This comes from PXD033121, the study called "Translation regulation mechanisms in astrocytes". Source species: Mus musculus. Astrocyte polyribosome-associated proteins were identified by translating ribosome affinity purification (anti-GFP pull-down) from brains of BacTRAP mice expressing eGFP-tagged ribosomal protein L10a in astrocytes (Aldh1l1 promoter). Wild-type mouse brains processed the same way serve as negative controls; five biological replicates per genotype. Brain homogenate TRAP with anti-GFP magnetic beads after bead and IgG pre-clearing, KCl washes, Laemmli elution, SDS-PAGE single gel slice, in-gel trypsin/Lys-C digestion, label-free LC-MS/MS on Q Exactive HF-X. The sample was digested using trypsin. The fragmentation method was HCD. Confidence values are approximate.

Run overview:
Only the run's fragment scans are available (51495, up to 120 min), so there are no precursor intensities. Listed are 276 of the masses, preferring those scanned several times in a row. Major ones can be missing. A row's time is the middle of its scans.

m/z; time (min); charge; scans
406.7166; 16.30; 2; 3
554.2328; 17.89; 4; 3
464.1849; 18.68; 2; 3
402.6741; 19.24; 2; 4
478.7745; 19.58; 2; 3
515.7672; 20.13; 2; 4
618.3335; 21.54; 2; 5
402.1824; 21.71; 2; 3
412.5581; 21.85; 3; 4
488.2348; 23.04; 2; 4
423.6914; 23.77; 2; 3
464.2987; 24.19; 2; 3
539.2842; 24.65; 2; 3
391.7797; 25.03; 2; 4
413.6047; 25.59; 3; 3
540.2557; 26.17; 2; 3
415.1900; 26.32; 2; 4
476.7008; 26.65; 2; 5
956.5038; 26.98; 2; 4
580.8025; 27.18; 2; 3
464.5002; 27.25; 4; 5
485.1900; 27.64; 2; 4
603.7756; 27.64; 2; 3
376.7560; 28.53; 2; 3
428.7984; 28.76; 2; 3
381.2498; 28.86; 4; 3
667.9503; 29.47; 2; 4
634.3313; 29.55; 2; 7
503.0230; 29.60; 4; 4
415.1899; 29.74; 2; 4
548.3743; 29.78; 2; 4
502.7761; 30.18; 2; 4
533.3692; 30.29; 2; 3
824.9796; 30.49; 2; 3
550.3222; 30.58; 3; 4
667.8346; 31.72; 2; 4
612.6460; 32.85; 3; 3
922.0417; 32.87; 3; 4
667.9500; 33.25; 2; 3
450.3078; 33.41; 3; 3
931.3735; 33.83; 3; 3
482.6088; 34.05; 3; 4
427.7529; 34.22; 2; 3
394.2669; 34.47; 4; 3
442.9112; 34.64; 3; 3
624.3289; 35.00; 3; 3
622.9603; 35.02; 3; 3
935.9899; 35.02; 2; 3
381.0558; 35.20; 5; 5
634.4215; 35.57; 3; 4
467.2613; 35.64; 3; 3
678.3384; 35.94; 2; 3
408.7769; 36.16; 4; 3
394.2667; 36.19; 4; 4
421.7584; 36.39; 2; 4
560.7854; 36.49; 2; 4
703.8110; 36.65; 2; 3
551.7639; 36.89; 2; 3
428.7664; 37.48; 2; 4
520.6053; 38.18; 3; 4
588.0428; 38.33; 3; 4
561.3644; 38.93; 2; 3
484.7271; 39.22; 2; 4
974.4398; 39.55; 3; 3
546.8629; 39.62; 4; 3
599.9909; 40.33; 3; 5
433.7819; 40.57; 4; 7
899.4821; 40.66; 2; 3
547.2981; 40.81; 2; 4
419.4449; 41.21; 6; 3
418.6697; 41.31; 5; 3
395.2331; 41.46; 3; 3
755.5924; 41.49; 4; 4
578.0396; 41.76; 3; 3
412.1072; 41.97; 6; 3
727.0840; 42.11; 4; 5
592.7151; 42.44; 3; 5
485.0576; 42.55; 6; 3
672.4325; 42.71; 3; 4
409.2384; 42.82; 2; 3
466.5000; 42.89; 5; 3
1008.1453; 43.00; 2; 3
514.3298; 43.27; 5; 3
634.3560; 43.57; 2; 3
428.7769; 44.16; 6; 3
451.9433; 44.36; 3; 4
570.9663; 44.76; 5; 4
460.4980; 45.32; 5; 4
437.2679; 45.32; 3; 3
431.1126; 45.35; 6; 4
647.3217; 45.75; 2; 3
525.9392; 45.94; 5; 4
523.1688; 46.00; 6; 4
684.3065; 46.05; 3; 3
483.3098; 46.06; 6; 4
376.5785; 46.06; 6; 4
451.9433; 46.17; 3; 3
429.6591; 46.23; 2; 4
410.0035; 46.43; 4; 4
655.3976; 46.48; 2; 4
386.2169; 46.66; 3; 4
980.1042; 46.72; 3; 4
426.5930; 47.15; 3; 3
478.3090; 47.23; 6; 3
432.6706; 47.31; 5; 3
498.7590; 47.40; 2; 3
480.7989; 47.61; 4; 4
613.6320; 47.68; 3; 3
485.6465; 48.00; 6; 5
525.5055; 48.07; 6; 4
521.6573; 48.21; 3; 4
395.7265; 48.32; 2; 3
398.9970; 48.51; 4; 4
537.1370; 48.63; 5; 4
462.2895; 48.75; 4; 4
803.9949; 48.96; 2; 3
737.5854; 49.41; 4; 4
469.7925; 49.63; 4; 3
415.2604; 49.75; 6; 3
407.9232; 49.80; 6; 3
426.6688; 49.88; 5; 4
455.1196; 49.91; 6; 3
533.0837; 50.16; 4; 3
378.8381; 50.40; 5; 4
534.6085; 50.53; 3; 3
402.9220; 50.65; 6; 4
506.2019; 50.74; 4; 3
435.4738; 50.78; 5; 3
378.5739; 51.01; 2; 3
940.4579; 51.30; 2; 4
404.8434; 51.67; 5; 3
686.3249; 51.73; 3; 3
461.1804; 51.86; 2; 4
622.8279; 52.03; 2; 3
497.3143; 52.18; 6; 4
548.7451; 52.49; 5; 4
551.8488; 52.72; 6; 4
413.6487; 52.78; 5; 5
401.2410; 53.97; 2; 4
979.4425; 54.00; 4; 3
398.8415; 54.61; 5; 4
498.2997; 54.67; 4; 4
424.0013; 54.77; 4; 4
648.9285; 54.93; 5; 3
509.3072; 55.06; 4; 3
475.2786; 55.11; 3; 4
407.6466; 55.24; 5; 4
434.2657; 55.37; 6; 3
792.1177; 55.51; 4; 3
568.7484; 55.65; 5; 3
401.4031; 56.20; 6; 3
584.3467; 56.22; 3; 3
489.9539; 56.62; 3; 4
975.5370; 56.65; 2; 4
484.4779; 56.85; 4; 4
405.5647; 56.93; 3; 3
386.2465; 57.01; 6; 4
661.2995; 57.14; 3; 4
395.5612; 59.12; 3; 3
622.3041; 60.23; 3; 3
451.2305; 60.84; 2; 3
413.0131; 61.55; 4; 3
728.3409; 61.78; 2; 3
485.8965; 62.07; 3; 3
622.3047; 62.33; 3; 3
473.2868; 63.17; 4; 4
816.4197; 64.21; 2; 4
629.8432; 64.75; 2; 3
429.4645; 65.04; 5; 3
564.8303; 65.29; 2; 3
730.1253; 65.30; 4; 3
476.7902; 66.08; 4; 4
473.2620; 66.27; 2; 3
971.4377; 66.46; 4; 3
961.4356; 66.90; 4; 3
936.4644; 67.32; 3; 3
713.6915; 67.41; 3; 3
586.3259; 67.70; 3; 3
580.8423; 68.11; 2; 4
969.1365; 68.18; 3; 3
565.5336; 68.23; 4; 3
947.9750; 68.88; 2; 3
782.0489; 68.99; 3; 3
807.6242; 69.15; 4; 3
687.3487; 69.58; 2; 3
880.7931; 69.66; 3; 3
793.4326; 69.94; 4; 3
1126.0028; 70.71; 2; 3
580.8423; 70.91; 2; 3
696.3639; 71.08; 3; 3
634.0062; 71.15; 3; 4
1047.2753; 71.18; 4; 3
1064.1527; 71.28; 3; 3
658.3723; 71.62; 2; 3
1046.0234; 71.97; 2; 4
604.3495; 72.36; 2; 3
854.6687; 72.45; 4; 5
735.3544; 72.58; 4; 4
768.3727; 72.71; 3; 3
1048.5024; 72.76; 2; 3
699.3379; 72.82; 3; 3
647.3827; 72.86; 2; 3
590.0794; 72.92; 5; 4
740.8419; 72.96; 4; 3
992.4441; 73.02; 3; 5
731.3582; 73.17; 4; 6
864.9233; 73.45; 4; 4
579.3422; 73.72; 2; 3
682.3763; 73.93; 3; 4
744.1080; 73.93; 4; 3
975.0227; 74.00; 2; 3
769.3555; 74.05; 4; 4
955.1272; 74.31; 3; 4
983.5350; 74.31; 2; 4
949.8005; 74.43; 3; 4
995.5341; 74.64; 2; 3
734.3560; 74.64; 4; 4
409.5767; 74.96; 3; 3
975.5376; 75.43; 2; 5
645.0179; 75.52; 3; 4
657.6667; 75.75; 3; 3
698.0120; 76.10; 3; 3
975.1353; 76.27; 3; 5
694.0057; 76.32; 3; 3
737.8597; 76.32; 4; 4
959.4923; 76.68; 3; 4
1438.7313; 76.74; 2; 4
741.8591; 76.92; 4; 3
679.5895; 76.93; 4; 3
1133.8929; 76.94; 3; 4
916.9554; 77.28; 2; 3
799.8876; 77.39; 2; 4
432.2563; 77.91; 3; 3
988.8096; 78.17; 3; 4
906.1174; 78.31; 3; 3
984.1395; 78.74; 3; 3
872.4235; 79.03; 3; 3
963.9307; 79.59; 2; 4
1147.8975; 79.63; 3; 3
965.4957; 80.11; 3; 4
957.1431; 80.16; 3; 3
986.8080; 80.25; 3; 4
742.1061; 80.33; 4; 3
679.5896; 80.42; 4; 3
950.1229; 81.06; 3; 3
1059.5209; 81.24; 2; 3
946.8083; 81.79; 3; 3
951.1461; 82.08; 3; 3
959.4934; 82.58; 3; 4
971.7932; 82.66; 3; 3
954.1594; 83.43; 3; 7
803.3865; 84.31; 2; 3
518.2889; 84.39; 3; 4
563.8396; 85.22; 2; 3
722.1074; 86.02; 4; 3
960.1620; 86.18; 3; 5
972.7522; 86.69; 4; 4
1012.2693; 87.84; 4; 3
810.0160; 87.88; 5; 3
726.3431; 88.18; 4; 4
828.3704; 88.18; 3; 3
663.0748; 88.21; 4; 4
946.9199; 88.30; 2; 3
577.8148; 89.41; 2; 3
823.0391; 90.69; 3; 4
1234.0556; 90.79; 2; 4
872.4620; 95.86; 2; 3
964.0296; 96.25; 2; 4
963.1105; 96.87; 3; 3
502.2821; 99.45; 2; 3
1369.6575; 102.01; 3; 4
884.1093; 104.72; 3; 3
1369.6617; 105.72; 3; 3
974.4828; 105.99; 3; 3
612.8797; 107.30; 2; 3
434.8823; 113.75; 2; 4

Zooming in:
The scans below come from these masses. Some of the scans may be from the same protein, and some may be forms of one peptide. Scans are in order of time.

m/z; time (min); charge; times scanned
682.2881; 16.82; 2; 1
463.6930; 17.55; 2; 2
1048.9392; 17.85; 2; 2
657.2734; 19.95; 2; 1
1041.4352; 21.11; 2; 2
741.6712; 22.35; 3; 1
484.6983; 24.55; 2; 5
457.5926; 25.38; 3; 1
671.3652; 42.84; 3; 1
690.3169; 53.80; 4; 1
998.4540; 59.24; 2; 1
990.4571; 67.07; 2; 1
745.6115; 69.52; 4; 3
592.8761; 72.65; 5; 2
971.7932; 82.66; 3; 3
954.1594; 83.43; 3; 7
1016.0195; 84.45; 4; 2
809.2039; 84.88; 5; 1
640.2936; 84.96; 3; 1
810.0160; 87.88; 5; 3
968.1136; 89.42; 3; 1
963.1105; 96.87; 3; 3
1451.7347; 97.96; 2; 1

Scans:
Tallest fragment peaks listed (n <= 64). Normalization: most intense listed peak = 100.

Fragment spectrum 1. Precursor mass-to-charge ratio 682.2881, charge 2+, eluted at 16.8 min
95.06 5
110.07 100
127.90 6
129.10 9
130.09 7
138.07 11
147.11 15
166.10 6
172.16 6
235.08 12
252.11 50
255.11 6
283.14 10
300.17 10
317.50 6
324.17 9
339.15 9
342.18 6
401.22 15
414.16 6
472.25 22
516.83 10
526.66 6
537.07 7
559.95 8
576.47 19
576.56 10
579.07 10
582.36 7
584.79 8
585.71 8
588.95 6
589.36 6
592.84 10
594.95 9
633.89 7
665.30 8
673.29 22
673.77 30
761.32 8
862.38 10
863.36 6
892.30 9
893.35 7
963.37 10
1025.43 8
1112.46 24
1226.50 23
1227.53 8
Interpreted peaks: 147.11 -> y1 +K, 300.17 -> y2 +H(ox), 401.22 -> y3 +T, 472.25 -> y4 +A, 761.32 -> y6 +C(cam)E, 862.38 -> y7 +T, 1025.43 -> y8 +Y, 1112.46 -> y9 +S, 1226.50 -> y10 +N, 252.11 -> b2 +HN, 339.15 -> b3 +S, 963.37 -> b8, 129.10 -> y1-H2O, 130.09 -> y1-NH3, 283.14 -> y2-NH3, 235.08 -> b2-NH3, 673.29 -> p-H2O^2, 673.77 -> p-NH3^2, 255.11 -> int. TH(ox), 110.07 -> H immonium
Ranked matches:
1) HNSYTC(cam)EATH(ox)K, probability 90%
From: Igk protein (Igk, I6L978)

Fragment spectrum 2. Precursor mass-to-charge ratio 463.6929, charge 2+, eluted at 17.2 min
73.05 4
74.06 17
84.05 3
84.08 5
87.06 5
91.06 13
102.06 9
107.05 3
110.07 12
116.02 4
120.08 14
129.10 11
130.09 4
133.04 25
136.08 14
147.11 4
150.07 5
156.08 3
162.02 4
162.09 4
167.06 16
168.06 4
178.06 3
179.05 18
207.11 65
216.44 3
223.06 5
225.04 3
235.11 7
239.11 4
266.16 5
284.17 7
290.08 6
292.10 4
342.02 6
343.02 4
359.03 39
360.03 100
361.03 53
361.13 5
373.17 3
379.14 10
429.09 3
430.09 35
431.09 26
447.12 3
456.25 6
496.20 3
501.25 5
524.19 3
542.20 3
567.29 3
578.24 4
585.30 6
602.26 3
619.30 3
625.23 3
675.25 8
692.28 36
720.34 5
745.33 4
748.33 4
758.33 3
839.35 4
Interpreted peaks: 179.05 -> y1 +C(cam), 578.24 -> y4 +RNE, 692.28 -> y5 +N, 839.35 -> y6 +F, 235.11 -> b2 +SF, 619.30 -> b5 +NRN, 748.33 -> b6 +E, 290.08 -> y2-H2O, 675.25 -> y5-NH3, 602.26 -> b5-NH3, 207.11 -> a2, 720.34 -> a6, 84.05 -> E-H2O immonium, 87.06 -> N immonium, 102.06 -> E immonium, 120.08 -> F immonium, 133.04 -> C(cam) immonium
Ranked matches:
1) SFNRNEC(cam), probability 98%
From: Igk protein (Igk, I6L978)

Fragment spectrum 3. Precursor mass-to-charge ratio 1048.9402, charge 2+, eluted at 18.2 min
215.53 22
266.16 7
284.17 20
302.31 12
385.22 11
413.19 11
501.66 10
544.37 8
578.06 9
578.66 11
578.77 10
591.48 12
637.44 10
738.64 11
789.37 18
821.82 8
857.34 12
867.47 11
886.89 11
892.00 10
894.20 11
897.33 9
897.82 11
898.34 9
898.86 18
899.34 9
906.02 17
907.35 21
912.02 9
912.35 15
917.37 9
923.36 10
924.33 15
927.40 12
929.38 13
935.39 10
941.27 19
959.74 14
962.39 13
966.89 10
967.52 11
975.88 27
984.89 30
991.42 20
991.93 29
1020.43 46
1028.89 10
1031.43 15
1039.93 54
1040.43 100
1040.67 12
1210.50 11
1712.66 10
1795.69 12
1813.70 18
Interpreted peaks: 284.17 -> y2 +HK, 385.22 -> y3 +T, 1210.50 -> y10, 991.42 -> y15^2, 1712.66 -> b13, 1813.70 -> b14 +T, 907.35 -> b14^2, 975.88 -> b15^2 +H, 266.16 -> y2-H2O, 1795.69 -> b14-H2O, 898.34 -> b14-H2O^2, 966.89 -> b15-H2O^2, 1039.93 -> p-H2O^2, 1040.43 -> p-NH3^2, 991.93 -> y15^2 13C
Ranked matches:
1) DEYE(cam)RHNSYTC(cam)EATHK, probability 10%
2) DE(cam)YERHNSYTC(cam)EATHK, probability 10%
3) DEYERH(cam)NSYTC(cam)EATHK, probability 10%
4) something else, probability 70%
The fragments leave the site open.
From: Igk protein (Igk, I6L978), if the peptide is right

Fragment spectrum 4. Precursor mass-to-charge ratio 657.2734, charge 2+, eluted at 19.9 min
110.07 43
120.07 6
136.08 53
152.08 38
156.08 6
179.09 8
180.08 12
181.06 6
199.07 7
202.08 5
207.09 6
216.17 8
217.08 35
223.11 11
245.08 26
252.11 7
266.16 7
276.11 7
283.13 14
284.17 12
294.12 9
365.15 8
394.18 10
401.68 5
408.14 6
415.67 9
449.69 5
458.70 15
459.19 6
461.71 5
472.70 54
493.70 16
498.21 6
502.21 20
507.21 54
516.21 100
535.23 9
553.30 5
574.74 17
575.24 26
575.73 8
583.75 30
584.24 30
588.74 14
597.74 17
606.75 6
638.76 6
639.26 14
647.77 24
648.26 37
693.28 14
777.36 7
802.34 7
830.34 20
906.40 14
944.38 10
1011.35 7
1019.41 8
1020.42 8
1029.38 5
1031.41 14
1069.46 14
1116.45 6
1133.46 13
Interpreted peaks: 120.07 -> y1 +T, 283.13 -> y2 +Y, 777.36 -> y6, 906.40 -> y7 +E, 1069.46 -> y8 +Y, 535.23 -> y8^2, 245.08 -> b2 +DE, 408.14 -> b3 +Y, 693.28 -> b5 +ER, 830.34 -> b6 +H, 415.67 -> b6^2, 944.38 -> b7 +N, 472.70 -> b7^2, 1031.41 -> b8 +S, 516.21 -> b8^2, 597.74 -> b9^2 +Y, 507.21 -> b8-H2O^2, 588.74 -> b9-H2O^2, 217.08 -> a2, 802.34 -> a6, 648.26 -> p-H2O^2, 202.08 -> int. NS, 252.11 -> int. HN, 365.15 -> int. NSY, 110.07 -> H immonium, 136.08 -> Y immonium
Ranked matches:
1) DEYERHNSYT, probability 99%
From: Igk protein (Igk, I6L978)

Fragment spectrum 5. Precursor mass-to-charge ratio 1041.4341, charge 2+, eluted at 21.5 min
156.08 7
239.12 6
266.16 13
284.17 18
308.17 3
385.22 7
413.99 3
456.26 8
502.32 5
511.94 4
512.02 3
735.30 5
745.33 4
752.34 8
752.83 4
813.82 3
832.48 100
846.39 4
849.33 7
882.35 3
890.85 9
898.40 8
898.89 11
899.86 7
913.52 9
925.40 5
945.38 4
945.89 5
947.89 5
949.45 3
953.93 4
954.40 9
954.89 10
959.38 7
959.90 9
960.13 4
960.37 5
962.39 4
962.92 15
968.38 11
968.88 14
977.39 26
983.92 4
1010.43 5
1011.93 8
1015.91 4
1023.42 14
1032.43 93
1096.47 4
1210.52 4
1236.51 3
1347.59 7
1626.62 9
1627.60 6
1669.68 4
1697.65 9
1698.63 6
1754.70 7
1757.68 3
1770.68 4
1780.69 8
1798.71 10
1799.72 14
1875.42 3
Interpreted peaks: 284.17 -> y2 +HK, 385.22 -> y3 +T, 456.26 -> y4 +A, 745.33 -> y6 +C(cam)E, 846.39 -> y7 +T, 1096.47 -> y9 +SY, 1210.52 -> y10 +N, 1347.59 -> y11 +H, 752.34 -> y12^2 +R, 898.40 -> y14^2 +YE, 962.92 -> y15^2 +E, 735.30 -> b5, 1236.51 -> b9, 1626.62 -> b12 +TC(cam)E, 813.82 -> b12^2, 1697.65 -> b13 +A, 849.33 -> b13^2, 1798.71 -> b14 +T, 899.86 -> b14^2, 968.38 -> b15^2 +H, 266.16 -> y2-H2O, 953.93 -> y15-H2O^2, 954.40 -> y15-NH3^2, 1780.69 -> b14-H2O, 890.85 -> b14-H2O^2, 959.38 -> b15-H2O^2, 1032.43 -> p-H2O^2, 239.12 -> int. TH, 898.89 -> y14^2 13C, 968.88 -> b15^2 13C, 1799.72 -> b14 13C
Ranked matches:
1) (ac)-DEYERHNSYTC(cam)EATHK, probability 85%
2) something else, probability 15%
From: Igk protein (Igk, I6L978)

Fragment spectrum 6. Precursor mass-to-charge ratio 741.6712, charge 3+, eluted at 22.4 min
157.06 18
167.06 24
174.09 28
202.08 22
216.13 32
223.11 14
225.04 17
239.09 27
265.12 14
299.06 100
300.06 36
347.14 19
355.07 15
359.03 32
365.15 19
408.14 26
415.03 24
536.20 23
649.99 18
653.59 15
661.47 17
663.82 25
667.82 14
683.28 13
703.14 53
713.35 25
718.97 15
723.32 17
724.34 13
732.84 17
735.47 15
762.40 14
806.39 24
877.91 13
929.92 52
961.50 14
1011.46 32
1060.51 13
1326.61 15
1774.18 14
Interpreted peaks: 1060.51 -> y9, 1326.61 -> y11 +HE, 663.82 -> y11^2, 713.35 -> y12^2 +V, 806.39 -> y14^2 +SV, 929.92 -> y16^2 +SC(cam), 1011.46 -> y17^2 +Y, 202.08 -> b2 +NS, 365.15 -> b3 +Y, 877.91 -> y15-NH3^2, 347.14 -> b3-H2O, 174.09 -> a2
Ranked matches:
1) NSYSC(cam)SVVHEGLH(ox)NHHTTK, probability 10%
2) NSYSC(cam)SVVHEGLHNHH(ox)TTK, probability 10%
3) NSYSC(cam)SVVHEGLHNH(ox)HTTK, probability 10%
4) something else, probability 70%
The fragments leave the site open.
From: Igh protein (Igh, Q6PJB2) (or a close relative), if the peptide is right

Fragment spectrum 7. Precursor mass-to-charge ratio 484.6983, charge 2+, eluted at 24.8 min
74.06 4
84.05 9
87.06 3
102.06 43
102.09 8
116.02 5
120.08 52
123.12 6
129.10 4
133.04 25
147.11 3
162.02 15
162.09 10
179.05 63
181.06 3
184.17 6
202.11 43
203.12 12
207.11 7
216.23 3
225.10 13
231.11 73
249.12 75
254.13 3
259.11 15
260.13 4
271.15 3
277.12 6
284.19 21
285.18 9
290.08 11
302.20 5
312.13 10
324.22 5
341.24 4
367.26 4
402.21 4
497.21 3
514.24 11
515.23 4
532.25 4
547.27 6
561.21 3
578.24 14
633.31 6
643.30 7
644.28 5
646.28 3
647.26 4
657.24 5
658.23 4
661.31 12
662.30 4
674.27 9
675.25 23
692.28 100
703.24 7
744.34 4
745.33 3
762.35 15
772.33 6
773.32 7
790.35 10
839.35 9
Against scan 2, this peptide measures about 42.01 Da heavier. The peaks in common include scan 2's y1, y4, y5 and y6. Shifted by that mass: scan 2's b2 to 277.12, b5 to 661.31, b6 to 790.35.
Interpreted peaks: 179.05 -> y1 +C(cam), 578.24 -> y4 +RNE, 692.28 -> y5 +N, 839.35 -> y6 +F, 277.12 -> b2 +(ac)-SF, 547.27 -> b4 +NR, 661.31 -> b5 +N, 790.35 -> b6 +E, 290.08 -> y2-H2O, 561.21 -> y4-NH3, 674.27 -> y5-H2O, 675.25 -> y5-NH3, 259.11 -> b2-H2O, 643.30 -> b5-H2O, 644.28 -> b5-NH3, 772.33 -> b6-H2O, 773.32 -> b6-NH3, 102.06 -> a1, 249.12 -> a2, 633.31 -> a5, 762.35 -> a6, 271.15 -> int. NR, 514.24 -> int. NRNE, 84.05 -> E-H2O immonium, 87.06 -> N immonium, 120.08 -> F immonium, 133.04 -> C(cam) immonium
Ranked matches:
1) (ac)-SFNRNEC(cam), probability 90%
From: Igk protein (Igk, I6L978)

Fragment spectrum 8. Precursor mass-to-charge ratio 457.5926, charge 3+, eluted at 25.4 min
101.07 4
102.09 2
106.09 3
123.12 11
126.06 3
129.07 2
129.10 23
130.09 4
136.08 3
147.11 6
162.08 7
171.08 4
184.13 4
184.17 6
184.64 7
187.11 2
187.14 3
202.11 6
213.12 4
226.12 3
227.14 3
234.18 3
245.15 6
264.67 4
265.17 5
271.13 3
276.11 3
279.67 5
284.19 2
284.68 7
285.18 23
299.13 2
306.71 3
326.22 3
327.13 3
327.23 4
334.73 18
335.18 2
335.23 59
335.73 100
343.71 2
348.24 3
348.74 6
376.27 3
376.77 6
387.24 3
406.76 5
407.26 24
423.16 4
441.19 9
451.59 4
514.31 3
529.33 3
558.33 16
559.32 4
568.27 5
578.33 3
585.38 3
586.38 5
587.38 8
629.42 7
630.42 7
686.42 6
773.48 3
Interpreted peaks: 147.11 -> y1 +K, 558.33 -> y6, 279.67 -> y6^2, 686.42 -> y7 +K, 343.71 -> y7^2, 514.31 -> y10^2 +ELV, 129.10 -> y1-H2O, 130.09 -> y1-NH3, 327.13 -> b4-NH3, 568.27 -> b6-H2O, 101.07 -> a1, 451.59 -> p-H2O^3
Ranked matches:
1) QSGAELVKPGASVK, probability 90%
From: Igh protein (Igh, Q6PJB2)

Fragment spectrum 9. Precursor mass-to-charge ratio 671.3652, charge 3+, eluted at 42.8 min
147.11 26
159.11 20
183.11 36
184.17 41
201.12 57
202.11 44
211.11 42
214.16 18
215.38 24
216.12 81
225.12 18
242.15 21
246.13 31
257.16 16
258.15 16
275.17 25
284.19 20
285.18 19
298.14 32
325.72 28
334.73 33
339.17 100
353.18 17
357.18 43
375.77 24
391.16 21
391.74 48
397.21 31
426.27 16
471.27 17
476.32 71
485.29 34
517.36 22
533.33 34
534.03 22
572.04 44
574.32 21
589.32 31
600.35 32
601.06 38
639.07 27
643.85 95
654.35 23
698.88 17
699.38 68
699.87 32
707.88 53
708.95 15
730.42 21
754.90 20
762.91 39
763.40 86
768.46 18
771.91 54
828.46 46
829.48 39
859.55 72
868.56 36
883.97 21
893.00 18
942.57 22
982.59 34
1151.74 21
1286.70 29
Interpreted peaks: 147.11 -> y1 +K, 574.32 -> y6, 730.42 -> y7 +R, 829.48 -> y8 +V, 942.57 -> y9 +L, 600.35 -> y12^2 +GAE, 1286.70 -> y13 +S, 643.85 -> y13^2, 707.88 -> y14^2 +Q, 771.91 -> y15^2 +Q, 828.46 -> y16^2 +L, 357.18 -> b3 +Q(deam)VQ, 698.88 -> y14-H2O^2, 699.38 -> y14-NH3^2, 762.91 -> y15-H2O^2, 763.40 -> y15-NH3^2, 883.97 -> y17-NH3^2, 211.11 -> b2-H2O, 339.17 -> b3-H2O, 201.12 -> a2, 214.16 -> int. QL-CO, 242.15 -> int. QL
Ranked matches:
1) Q(deam)VQLQQSGAELVRPGSSVK, probability 98%
From: a variant or close relative of Monoclonal 11D8 anti-human butyrylcholinesterase (BChE) heavy chain (A0A0M4KM70)

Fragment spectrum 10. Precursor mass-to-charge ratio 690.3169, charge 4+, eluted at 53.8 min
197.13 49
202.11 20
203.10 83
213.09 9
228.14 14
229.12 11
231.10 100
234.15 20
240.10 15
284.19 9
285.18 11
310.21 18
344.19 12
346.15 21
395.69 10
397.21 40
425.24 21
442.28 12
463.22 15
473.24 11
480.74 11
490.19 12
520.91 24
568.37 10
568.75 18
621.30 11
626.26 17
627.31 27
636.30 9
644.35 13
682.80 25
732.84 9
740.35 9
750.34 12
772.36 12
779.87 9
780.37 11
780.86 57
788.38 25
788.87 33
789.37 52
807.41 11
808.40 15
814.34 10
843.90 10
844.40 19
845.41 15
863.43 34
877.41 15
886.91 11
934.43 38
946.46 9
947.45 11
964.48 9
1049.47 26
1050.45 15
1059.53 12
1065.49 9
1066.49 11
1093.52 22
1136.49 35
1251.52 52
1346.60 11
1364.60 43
Interpreted peaks: 234.15 -> y2 +SK, 397.21 -> y3 +Y, 231.10 -> b2 +TE, 344.19 -> b3 +L, 621.30 -> b5 +NY, 863.43 -> b7 +KN, 964.48 -> b8 +T, 1093.52 -> b9 +E, 1136.49 -> y9-H2O, 213.09 -> b2-H2O, 845.41 -> b7-H2O, 946.46 -> b8-H2O, 947.45 -> b8-NH3, 203.10 -> a2, 310.21 -> int. PVL, 425.24 -> int. PVLD, 473.24 -> int. KNTE
Ranked matches:
1) TELNYKNTEPVLDSD(cam)GSYFMYSK, probability 15%
2) TELNYKNTEPVLD(cam)SDGSYFMYSK, probability 10%
3) TELNYKNTEPVLDSDGSYFM(cam)YSK, probability 10%
4) something else, probability 65%
The fragments leave the site open.
From: Igh protein (Igh, Q6PJB2) (or a close relative), if the peptide is right

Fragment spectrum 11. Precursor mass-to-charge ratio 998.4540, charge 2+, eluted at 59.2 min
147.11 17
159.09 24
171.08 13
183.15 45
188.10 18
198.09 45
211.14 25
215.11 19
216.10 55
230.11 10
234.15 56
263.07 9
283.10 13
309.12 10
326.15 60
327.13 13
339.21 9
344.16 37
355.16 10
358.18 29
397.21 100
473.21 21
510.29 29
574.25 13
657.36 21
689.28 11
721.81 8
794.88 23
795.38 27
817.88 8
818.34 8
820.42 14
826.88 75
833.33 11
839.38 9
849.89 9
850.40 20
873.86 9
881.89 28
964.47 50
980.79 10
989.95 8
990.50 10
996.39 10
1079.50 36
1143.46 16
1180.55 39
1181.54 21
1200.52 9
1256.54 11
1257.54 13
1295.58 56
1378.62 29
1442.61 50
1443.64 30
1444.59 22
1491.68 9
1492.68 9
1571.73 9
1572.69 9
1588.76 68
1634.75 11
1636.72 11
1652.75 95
Interpreted peaks: 147.11 -> y1 +K, 234.15 -> y2 +S, 397.21 -> y3 +Y, 510.29 -> y4 +I, 657.36 -> y5 +F, 820.42 -> y6 +Y, 964.47 -> y8 +GS, 1079.50 -> y9 +D, 1180.55 -> y10 +T, 1295.58 -> y11 +D, 1442.61 -> y12 +M(ox), 721.81 -> y12^2, 1652.75 -> y14 +PI, 826.88 -> y14^2, 216.10 -> b2 +NT, 344.16 -> b3 +Q, 1378.62 -> y12-CH4SO, 1588.76 -> y14-CH4SO, 1634.75 -> y14-H2O, 794.88 -> y14-CH4SO^2, 817.88 -> y14-H2O^2, 881.89 -> y15-H2O^2, 198.09 -> b2-H2O, 326.15 -> b3-H2O, 327.13 -> b3-NH3, 188.10 -> a2, 989.95 -> p-NH3^2, 183.15 -> int. PI-CO, 211.14 -> int. PI, 230.11 -> int. TQ, 263.07 -> int. M(ox)D, 339.21 -> int. QPI, 358.18 -> int. PIM(ox), 473.21 -> int. PIM(ox)D, 574.25 -> int. PIM(ox)DT, 689.28 -> int. PIM(ox)DTD, 795.38 -> y14-CH4SO^2 13C
Ranked matches:
1) NTQPIM(ox)DTDGSYFIYSK, probability 99%
From: a variant or close relative of Ig gamma-1 chain C region secreted form (Ighg1, P01868)

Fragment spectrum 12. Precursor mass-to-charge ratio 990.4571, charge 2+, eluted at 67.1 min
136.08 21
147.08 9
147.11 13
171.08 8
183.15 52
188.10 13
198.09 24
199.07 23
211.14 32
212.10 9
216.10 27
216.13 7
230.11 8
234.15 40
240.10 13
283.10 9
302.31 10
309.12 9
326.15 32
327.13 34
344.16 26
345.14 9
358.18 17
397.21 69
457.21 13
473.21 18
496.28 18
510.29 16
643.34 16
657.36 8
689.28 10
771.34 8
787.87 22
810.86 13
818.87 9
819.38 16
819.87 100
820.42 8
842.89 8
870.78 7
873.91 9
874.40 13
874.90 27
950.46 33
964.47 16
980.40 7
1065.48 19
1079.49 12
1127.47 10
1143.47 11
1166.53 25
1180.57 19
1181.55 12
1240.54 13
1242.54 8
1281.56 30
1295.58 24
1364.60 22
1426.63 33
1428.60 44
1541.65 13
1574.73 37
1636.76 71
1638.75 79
Relative to scan 11, this peptide measures about 15.99 Da lighter. Shared peaks include that scan's y3, y4, y5, y6, y8, y9, y10 and y11. Moved by the same mass, divided by the ion's charge: that scan's y12 to 1426.63, y14 to 1636.76, y14^2 to 818.87.
Interpreted peaks: 147.11 -> y1 +K, 234.15 -> y2 +S, 397.21 -> y3 +Y, 510.29 -> y4 +I, 657.36 -> y5 +F, 820.42 -> y6 +Y, 964.47 -> y8 +GS, 1079.49 -> y9 +D, 1180.57 -> y10 +T, 1295.58 -> y11 +D, 1426.63 -> y12 +M, 1636.76 -> y14 +PI, 818.87 -> y14^2, 216.10 -> b2 +NT, 344.16 -> b3 +Q, 216.13 -> y2-H2O, 873.91 -> y15-H2O^2, 874.40 -> y15-NH3^2, 198.09 -> b2-H2O, 199.07 -> b2-NH3, 326.15 -> b3-H2O, 327.13 -> b3-NH3, 1143.47 -> b11-NH3, 188.10 -> a2, 183.15 -> int. PI-CO, 211.14 -> int. PI, 212.10 -> int. TQ-H2O, 230.11 -> int. TQ, 457.21 -> int. PIMD, 136.08 -> Y immonium, 819.38 -> y14^2 13C, 874.90 -> y15-NH3^2 13C
Ranked matches:
1) NTQPIMDTDGSYFIYSK, probability 99%
From: a variant or close relative of Ig gamma-1 chain C region secreted form (Ighg1, P01868)

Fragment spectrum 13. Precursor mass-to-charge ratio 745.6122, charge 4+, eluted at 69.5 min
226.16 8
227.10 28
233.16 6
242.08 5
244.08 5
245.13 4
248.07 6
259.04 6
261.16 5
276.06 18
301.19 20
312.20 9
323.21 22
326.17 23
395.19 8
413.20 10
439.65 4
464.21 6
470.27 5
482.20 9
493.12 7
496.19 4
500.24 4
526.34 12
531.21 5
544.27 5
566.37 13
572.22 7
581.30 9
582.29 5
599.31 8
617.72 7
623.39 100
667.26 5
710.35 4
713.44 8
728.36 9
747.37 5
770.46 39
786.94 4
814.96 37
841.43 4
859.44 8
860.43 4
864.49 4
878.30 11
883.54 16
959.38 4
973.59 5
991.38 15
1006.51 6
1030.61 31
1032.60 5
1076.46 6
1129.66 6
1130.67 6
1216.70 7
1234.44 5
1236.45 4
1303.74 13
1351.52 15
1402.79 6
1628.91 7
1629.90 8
Interpreted peaks: 301.19 -> y2 +PK(cam), 526.34 -> y4 +PK, 623.39 -> y5 +P, 312.20 -> y5^2, 770.46 -> y6 +F, 883.54 -> y7 +I, 1030.61 -> y8 +F, 1216.70 -> y10 +SV, 1303.74 -> y11 +S, 1628.91 -> y14 +PEV, 814.96 -> y14^2, 864.49 -> y15^2 +V, 276.06 -> b2 +DC(cam), 493.12 -> b4 +GC(cam), 878.30 -> b7 +KPC(cam), 439.65 -> b7^2, 991.38 -> b8 +I, 496.19 -> b8^2, 1351.52 -> b11 +C(cam)TV, 1234.44 -> b10-H2O, 617.72 -> b10-H2O^2, 667.26 -> b11-H2O^2, 248.07 -> a2, 226.16 -> int. KP, 227.10 -> int. PE, 233.16 -> int. FI-CO, 245.13 -> int. FP, 261.16 -> int. FI, 323.21 -> int. PPK, 326.17 -> int. VPE, 413.20 -> int. PEVS, 470.27 -> int. FPPK, 500.24 -> int. PEVSS, 531.21 -> int. PC(cam)IC(cam)
Ranked matches:
1) DC(cam)GC(cam)KPC(cam)IC(cam)TVPEVSSVFIFPPKPK(cam), probability 40%
2) DC(cam)GC(cam)KPC(cam)IC(cam)TVPEVSSVFIFPPK(cam)PK, probability 30%
3) something else, probability 30%
The fragments leave the site open.
From: Ig gamma-1 chain C region secreted form (Ighg1, P01868), if the peptide is right

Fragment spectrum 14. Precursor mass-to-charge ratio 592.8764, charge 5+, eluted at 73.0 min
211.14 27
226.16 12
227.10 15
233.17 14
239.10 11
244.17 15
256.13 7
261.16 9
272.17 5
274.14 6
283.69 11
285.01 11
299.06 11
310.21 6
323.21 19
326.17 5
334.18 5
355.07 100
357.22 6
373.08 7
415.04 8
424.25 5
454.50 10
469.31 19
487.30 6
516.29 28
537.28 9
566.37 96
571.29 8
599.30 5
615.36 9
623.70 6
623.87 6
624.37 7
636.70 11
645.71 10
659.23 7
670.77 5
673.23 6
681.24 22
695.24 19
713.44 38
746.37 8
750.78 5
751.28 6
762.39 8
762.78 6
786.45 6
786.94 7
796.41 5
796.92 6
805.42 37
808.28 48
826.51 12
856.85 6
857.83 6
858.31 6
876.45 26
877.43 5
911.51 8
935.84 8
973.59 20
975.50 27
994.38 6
Interpreted peaks: 244.17 -> y2 +PK, 469.31 -> y4 +PK, 566.37 -> y5 +P, 283.69 -> y5^2, 713.44 -> y6 +F, 357.22 -> y6^2, 973.59 -> y8 +FI, 487.30 -> y8^2, 623.87 -> y11^2 +SSV, 786.45 -> y14^2 +PEV, 645.71 -> b10^2, 695.24 -> b11^2 +V, 808.28 -> b13^2 +PE, 857.83 -> b14^2 +V, 994.38 -> b17^2 +SSV, 226.16 -> y2-H2O, 636.70 -> b10-H2O^2, 935.84 -> b16-H2O^2, 256.13 -> int. VSS-H2O, 274.14 -> int. VSS, 323.21 -> int. PPK, 326.17 -> int. VPE, 334.18 -> int. SVF, 624.37 -> y11^2 13C, 786.94 -> y14^2 13C
Ranked matches:
1) DC(cam)GC(cam)KPC(cam)IC(cam)TVPEVSSVFIFPPKPK plus a calcium ion in place of two protons (+37.947 Da), site not determined, probability 40%
2) something else, probability 60%
From: Ig gamma-1 chain C region secreted form (Ighg1, P01868), if the peptide is right

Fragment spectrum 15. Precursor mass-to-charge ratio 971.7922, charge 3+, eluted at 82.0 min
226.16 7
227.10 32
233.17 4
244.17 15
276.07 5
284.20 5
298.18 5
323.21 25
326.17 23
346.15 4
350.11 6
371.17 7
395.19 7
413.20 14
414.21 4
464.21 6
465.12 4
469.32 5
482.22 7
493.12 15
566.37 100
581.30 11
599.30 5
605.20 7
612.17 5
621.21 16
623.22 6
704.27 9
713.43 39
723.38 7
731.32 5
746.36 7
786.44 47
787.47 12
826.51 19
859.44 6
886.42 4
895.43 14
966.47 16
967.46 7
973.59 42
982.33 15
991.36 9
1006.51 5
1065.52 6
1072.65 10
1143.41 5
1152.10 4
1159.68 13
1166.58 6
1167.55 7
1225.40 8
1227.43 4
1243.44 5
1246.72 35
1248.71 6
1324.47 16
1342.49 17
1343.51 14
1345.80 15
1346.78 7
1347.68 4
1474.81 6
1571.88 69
Interpreted peaks: 244.17 -> y2 +PK, 469.32 -> y4 +PK, 566.37 -> y5 +P, 713.43 -> y6 +F, 826.51 -> y7 +I, 973.59 -> y8 +F, 1072.65 -> y9 +V, 1159.68 -> y10 +S, 1246.72 -> y11 +S, 1345.80 -> y12 +V, 1474.81 -> y13 +E, 1571.88 -> y14 +P, 786.44 -> y14^2, 276.07 -> b2 +DC(cam), 493.12 -> b4 +GC(cam), 621.21 -> b5 +K, 982.33 -> b8 +PC(triox)I, 1342.49 -> b11 +C(cam)TV, 226.16 -> y2-H2O, 1225.40 -> b10-H2O, 1324.47 -> b11-H2O, 465.12 -> a4, 227.10 -> int. PE, 298.18 -> int. TVP, 323.21 -> int. PPK, 326.17 -> int. VPE, 346.15 -> int. GC(cam)K, 413.20 -> int. PEVS, 623.22 -> int. PC(triox)IC(cam)T
Ranked matches:
1) DC(cam)GC(cam)KPC(triox)IC(cam)TVPEVSSVFIFPPKPK, probability 85%
2) something else, probability 15%
From: Ig gamma-1 chain C region secreted form (Ighg1, P01868)

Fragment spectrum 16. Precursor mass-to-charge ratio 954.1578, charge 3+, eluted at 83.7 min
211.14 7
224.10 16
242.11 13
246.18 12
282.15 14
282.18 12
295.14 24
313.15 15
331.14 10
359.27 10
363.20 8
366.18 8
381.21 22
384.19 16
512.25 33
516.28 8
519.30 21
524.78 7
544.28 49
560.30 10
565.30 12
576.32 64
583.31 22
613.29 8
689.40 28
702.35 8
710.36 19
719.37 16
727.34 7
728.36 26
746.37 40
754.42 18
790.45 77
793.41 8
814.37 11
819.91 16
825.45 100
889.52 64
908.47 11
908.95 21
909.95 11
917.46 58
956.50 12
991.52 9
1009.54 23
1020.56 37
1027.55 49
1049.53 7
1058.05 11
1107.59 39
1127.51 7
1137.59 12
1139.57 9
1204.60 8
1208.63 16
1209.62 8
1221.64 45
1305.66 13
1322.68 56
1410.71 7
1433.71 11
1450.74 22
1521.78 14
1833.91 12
Interpreted peaks: 246.18 -> y2 +VK, 359.27 -> y3 +L, 519.30 -> y4 +C(cam), 576.32 -> y5 +G, 689.40 -> y6 +L, 790.45 -> y7 +T, 889.52 -> y8 +V, 1020.56 -> y9 +M, 1107.59 -> y10 +S, 1221.64 -> y11 +N, 1322.68 -> y12 +T, 1450.74 -> y13 +Q, 1521.78 -> y14 +A, 1833.91 -> y18, 917.46 -> y18^2, 1058.05 -> y21^2 +PLA, 1139.57 -> y22^2 +Y, 583.31 -> b6, 746.37 -> b7 +Y, 956.50 -> b9 +PL, 1027.55 -> b10 +A, 1204.60 -> y11-NH3, 1305.66 -> y12-NH3, 1433.71 -> y13-NH3, 908.47 -> y18-H2O^2, 908.95 -> y18-NH3^2, 1049.53 -> y21-NH3^2, 282.15 -> b3-H2O, 565.30 -> b6-H2O, 728.36 -> b7-H2O, 211.14 -> int. PL, 224.10 -> int. PGS-H2O, 242.11 -> int. PGS, 282.18 -> int. PLA, 313.15 -> int. APGS, 331.14 -> int. LGC(cam), 381.21 -> int. PPSV, 384.19 -> int. PGSAA, 512.25 -> int. PGSAAQ, 544.28 -> int. PPSVY
Ranked matches:
1) TTPPSVYPLAPGSAAQTNSMVTLGC(cam)LVK, probability 99%
From: Ig gamma-1 chain C region secreted form (Ighg1, P01868)

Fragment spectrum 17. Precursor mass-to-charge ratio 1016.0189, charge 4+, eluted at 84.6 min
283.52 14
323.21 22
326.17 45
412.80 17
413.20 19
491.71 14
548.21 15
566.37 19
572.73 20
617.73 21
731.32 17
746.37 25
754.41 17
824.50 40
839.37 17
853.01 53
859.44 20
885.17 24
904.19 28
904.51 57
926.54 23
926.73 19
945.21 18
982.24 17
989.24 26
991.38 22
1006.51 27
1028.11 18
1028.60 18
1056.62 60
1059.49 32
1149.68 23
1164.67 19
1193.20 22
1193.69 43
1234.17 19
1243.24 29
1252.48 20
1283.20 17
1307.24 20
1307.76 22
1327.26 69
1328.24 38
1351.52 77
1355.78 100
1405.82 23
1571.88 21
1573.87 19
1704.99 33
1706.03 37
Interpreted peaks: 1704.99 -> y15, 853.01 -> y15^2, 926.54 -> y16^2 +F, 1056.62 -> y18^2 +FI, 1149.68 -> y20^2 +SV, 1193.20 -> y21^2 +S, 1307.24 -> y23^2 +EV, 1355.78 -> y24^2 +P, 904.19 -> y24^3, 991.38 -> b8, 1351.52 -> b11 +C(cam)TV, 617.73 -> b10-H2O^2, 323.21 -> int. PPK, 326.17 -> int. VPE, 413.20 -> int. PEVS, 731.32 -> int. PC(cam)IC(cam)TV
Ranked matches:
1) DC(cam)GC(cam)KPC(cam)IC(cam)TVPEVSSVFIFPPKPKD(cam)VLTITLTPK, probability 15%
2) DC(cam)GC(cam)KPC(cam)IC(cam)TVPEVSSVFIFPPKPK(cam)DVLTITLTPK, probability 10%
3) DC(cam)GC(cam)KPC(cam)IC(cam)TVPEVSSVFIFPPK(cam)PKDVLTITLTPK, probability 10%
4) something else, probability 65%
The fragments leave the site open.
From: Ig gamma-1 chain C region secreted form (Ighg1, P01868), if the peptide is right

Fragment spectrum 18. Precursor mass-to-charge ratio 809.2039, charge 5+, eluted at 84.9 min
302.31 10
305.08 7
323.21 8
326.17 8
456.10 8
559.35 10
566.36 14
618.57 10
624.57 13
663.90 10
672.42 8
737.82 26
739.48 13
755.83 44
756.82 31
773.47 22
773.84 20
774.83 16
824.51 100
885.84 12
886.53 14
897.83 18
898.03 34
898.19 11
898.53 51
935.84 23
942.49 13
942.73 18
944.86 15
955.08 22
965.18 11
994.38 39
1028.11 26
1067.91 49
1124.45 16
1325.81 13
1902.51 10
Interpreted peaks: 559.35 -> y5, 672.42 -> y6 +I, 773.47 -> y7 +T, 1325.81 -> y12, 824.51 -> y15^2 +PPK, 898.03 -> y16^2 +F, 1028.11 -> y18^2 +FI, 944.86 -> b16^2, 994.38 -> b17^2 +V, 1067.91 -> b18^2 +F, 1124.45 -> b19^2 +I, 935.84 -> b16-H2O^2, 326.17 -> int. VPE, 898.53 -> y16^2 13C
Ranked matches:
1) DC(cam)GC(cam)KPC(cam)IC(cam)TVPEVSSVFIFPPKPKDVLTITLTPK, carrying a calcium ion in place of two protons (+37.947 Da) at an undetermined site, probability 40%
2) something else, probability 60%
From: Ig gamma-1 chain C region secreted form (Ighg1, P01868), if the peptide is right

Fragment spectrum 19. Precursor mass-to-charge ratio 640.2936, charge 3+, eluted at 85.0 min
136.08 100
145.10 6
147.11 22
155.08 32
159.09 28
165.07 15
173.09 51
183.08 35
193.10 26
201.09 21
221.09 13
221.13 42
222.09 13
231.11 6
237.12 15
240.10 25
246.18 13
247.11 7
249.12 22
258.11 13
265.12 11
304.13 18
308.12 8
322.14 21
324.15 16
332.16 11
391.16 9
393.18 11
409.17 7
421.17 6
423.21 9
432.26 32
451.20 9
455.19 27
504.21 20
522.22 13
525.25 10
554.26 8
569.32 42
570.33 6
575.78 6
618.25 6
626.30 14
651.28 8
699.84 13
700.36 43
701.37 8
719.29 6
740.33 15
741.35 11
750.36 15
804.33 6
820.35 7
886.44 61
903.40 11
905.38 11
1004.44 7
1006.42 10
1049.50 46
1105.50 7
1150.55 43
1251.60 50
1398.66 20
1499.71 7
Interpreted peaks: 147.11 -> y1 +K, 246.18 -> y2 +V, 432.26 -> y3 +W, 569.32 -> y4 +H, 700.36 -> y5 +M, 886.44 -> y6 +W, 1049.50 -> y7 +Y, 525.25 -> y7^2, 903.40 -> y14^2, 201.09 -> b2 +(ac)-AS, 258.11 -> b3 +G, 421.17 -> b4 +Y, 183.08 -> b2-H2O, 240.10 -> b3-H2O, 173.09 -> a2, 393.18 -> a4, 193.10 -> int. GY-CO, 221.09 -> int. GY, 221.13 -> int. FT-CO, 231.11 -> int. FT-H2O, 249.12 -> int. FT, 308.12 -> int. SGY, 324.15 -> int. HW, 455.19 -> int. WMH, 554.26 -> int. MHWV, 618.25 -> int. YWMH, 136.08 -> Y immonium, 159.09 -> W immonium
Ranked matches:
1) (ac)-ASGYSFTNYWMHWVK, probability 85%
2) something else, probability 15%
From: a variant or close relative of Monoclonal 11D8 anti-human butyrylcholinesterase (BChE) heavy chain (A0A0M4KM70)

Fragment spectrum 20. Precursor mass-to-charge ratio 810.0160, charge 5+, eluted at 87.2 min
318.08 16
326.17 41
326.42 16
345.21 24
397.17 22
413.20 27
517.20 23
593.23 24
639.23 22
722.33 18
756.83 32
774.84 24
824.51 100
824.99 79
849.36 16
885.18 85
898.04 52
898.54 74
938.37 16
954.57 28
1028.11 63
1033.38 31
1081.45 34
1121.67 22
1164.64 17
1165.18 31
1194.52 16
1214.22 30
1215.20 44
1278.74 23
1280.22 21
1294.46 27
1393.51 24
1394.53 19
Interpreted peaks: 345.21 -> y3 +TPK, 824.51 -> y15^2, 898.04 -> y16^2 +F, 954.57 -> y17^2 +I, 1028.11 -> y18^2 +F, 1214.22 -> y22^2, 1278.74 -> y23^2 +E, 885.18 -> y24^3 +P, 318.08 -> b2 +(ac)-DC(cam), 1033.38 -> b8, 517.20 -> b8^2, 1294.46 -> b10 +C(cam)T, 639.23 -> b10-NH3^2, 938.37 -> b16-NH3^2, 326.17 -> int. VPE, 413.20 -> int. PEVS, 898.54 -> y16^2 13C
Ranked matches:
1) (ac)-DC(cam)GC(cam)KPC(cam)IC(cam)TVPEVSSVFIFPPKPKDVLTITLTPK, probability 35%
2) something else, probability 65%
From: Ig gamma-1 chain C region secreted form (Ighg1, P01868), if the peptide is right

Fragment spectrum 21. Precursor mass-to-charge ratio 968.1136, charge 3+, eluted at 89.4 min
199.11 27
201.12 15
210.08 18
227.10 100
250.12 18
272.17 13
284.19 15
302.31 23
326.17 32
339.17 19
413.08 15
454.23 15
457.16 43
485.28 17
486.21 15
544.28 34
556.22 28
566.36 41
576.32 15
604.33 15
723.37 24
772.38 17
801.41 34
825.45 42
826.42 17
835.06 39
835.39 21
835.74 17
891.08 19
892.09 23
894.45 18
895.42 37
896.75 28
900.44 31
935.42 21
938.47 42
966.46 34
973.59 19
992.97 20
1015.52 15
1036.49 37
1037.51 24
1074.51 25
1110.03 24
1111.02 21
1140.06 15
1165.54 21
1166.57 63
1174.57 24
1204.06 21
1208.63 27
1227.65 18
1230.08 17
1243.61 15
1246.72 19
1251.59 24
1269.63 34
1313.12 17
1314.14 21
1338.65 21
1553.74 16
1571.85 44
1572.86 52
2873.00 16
Interpreted peaks: 272.17 -> y2 +PR, 801.41 -> y7, 938.47 -> y8 +H, 1166.57 -> y10 +EV, 826.42 -> y14^2, 992.97 -> y16^2 +WF, 1036.49 -> y17^2 +S, 1110.03 -> y18^2 +F, 457.16 -> b4, 556.22 -> b5 +V, 1165.54 -> y19-NH3^2, 326.17 -> int. PEV, 454.23 -> int. PEVQ
Ranked matches:
1) DDPEVQFSWFVDD(cam)VEVHTAQTQPR, probability 20%
2) DDPEVQFSWFVD(cam)DVEVHTAQTQPR, probability 20%
3) something else, probability 60%
The fragments leave the site open.
From: Ig gamma-1 chain C region secreted form (Ighg1, P01868), if the peptide is right

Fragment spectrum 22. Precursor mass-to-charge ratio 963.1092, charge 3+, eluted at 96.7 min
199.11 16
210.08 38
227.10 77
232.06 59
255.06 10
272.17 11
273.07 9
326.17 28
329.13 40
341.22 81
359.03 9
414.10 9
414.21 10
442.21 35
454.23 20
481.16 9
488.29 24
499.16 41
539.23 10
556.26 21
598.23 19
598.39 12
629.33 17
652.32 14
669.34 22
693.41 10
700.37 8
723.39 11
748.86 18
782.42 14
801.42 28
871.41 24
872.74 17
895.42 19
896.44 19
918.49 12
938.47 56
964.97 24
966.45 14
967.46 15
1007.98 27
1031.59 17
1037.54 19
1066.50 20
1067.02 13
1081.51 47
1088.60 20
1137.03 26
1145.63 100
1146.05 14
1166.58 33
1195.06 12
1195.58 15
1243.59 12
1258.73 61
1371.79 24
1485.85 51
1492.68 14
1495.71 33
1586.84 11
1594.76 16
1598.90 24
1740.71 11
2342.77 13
Interpreted peaks: 272.17 -> y2 +PR, 629.33 -> y5 +QTQ, 700.37 -> y6 +A, 801.42 -> y7 +T, 938.47 -> y8 +H, 1037.54 -> y9 +V, 1166.58 -> y10 +E, 1495.71 -> y13 +DDV, 1594.76 -> y14 +V, 871.41 -> y15^2 +F, 1007.98 -> y17^2 +SW, 1081.51 -> y18^2 +F, 273.07 -> b2 +(ac)-DD, 499.16 -> b4 +PE, 598.23 -> b5 +V, 1137.03 -> y19-NH3^2, 255.06 -> b2-H2O, 481.16 -> b4-H2O, 326.17 -> int. PEV, 454.23 -> int. PEVQ
Ranked matches:
1) (ac)-DDPEVQFSWFVDDVEVHTAQTQPR, probability 75%
2) something else, probability 25%
From: Ig gamma-1 chain C region secreted form (Ighg1, P01868), if the peptide is right

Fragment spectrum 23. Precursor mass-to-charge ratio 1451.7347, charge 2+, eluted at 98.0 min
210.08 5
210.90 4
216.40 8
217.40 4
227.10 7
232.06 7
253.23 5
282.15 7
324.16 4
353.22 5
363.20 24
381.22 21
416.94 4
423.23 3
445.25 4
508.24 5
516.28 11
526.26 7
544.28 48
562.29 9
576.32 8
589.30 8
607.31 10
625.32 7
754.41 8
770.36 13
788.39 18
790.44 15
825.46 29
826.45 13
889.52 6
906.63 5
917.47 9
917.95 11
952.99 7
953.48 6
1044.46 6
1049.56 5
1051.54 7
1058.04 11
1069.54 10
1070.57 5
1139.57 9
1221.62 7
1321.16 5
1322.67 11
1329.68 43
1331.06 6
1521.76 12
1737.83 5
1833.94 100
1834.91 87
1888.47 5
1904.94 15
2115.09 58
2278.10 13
Interpreted peaks: 576.32 -> y5, 790.44 -> y7 +TL, 889.52 -> y8 +V, 1221.62 -> y11 +NSM, 1322.67 -> y12 +T, 1521.76 -> y14 +AQ, 1833.94 -> y18, 917.47 -> y18^2, 1904.94 -> y19 +A, 952.99 -> y19^2, 2115.09 -> y21 +PL, 1058.04 -> y21^2, 1139.57 -> y22^2 +Y, 1329.68 -> y26^2, 625.32 -> b6, 788.39 -> b7 +Y, 1069.54 -> b10 +PLA, 1321.16 -> y26-NH3^2, 227.10 -> b2-H2O, 324.16 -> b3-H2O, 508.24 -> b5-H2O, 607.31 -> b6-H2O, 770.36 -> b7-H2O, 1051.54 -> b10-H2O, 282.15 -> int. PPS, 381.22 -> int. PPSV, 445.25 -> int. YPLA, 544.28 -> int. PPSVY
Ranked matches:
1) (ac)-TTPPSVYPLAPGSAAQTNSMVTLGC(cam)LVK, probability 25%
2) something else, probability 75%
From: Ig gamma-1 chain C region secreted form (Ighg1, P01868), if the peptide is right

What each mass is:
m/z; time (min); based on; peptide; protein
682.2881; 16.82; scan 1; HNSYTC(cam)EATH(ox)K; Igk
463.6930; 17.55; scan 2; SFNRNEC(cam); Igk
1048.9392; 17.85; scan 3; DEYE(cam)RHNSYTC(cam)EATHK (only a guess); Igk, if the peptide is right
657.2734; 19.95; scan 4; DEYERHNSYT; Igk
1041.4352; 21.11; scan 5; (ac)-DEYERHNSYTC(cam)EATHK; Igk
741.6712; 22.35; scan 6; NSYSC(cam)SVVHEGLH(ox)NHHTTK (only a guess); Igh (or a close relative), if the peptide is right
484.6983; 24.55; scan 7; (ac)-SFNRNEC(cam); Igk
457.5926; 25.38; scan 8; QSGAELVKPGASVK; Igh
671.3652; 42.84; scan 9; Q(deam)VQLQQSGAELVRPGSSVK; a variant or close relative of Monoclonal 11D8 anti-human butyrylcholinesterase (BChE) heavy chain (A0A0M4KM70)
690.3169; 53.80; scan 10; TELNYKNTEPVLDSD(cam)GSYFMYSK (only a guess); Igh (or a close relative), if the peptide is right
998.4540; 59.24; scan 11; NTQPIM(ox)DTDGSYFIYSK; a variant or close relative of Ighg1
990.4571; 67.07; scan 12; NTQPIMDTDGSYFIYSK; a variant or close relative of Ighg1
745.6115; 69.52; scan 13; DC(cam)GC(cam)KPC(cam)IC(cam)TVPEVSSVFIFPPKPK(cam) (only a guess); Ighg1, if the peptide is right
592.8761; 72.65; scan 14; DC(cam)GC(cam)KPC(cam)IC(cam)TVPEVSSVFIFPPKPK and a calcium ion in place of two protons (+37.947 Da), position not fixed by the fragments (only a guess); Ighg1, if the peptide is right
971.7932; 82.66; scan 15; DC(cam)GC(cam)KPC(triox)IC(cam)TVPEVSSVFIFPPKPK; Ighg1
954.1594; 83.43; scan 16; TTPPSVYPLAPGSAAQTNSMVTLGC(cam)LVK; Ighg1
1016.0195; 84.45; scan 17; DC(cam)GC(cam)KPC(cam)IC(cam)TVPEVSSVFIFPPKPKD(cam)VLTITLTPK (only a guess); Ighg1, if the peptide is right
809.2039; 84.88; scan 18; DC(cam)GC(cam)KPC(cam)IC(cam)TVPEVSSVFIFPPKPKDVLTITLTPK with a calcium ion in place of two protons (+37.947 Da); the site is not settled (only a guess); Ighg1, if the peptide is right
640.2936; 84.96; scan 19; (ac)-ASGYSFTNYWMHWVK; a variant or close relative of Monoclonal 11D8 anti-human butyrylcholinesterase (BChE) heavy chain (A0A0M4KM70)
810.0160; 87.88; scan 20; (ac)-DC(cam)GC(cam)KPC(cam)IC(cam)TVPEVSSVFIFPPKPKDVLTITLTPK (only a guess); Ighg1, if the peptide is right
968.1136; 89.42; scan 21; DDPEVQFSWFVDD(cam)VEVHTAQTQPR (only a guess); Ighg1, if the peptide is right
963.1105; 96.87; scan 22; (ac)-DDPEVQFSWFVDDVEVHTAQTQPR (uncertain); Ighg1, if the peptide is right
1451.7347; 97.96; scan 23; (ac)-TTPPSVYPLAPGSAAQTNSMVTLGC(cam)LVK (only a guess); Ighg1, if the peptide is right

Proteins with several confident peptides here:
- Scans 1, 2, 4, 5 and 7: 4 peptides of Igk protein (Igk, I6L978). These scans cover residues 204-219 and 228-234 of its 234 residues. Scan 3 may belong here too.
- Scans 9 and 19: 2 peptides of Monoclonal 11D8 anti-human butyrylcholinesterase (BChE) heavy chain (A0A0M4KM70) or of its close relatives.
- Scans 11, 12, 15 and 16: 3 peptides of Ig gamma-1 chain C region secreted form (Ighg1, P01868) or of its close relatives. Scans 13, 14, 17, 18, 20, 21, 22 and 23 may belong here too.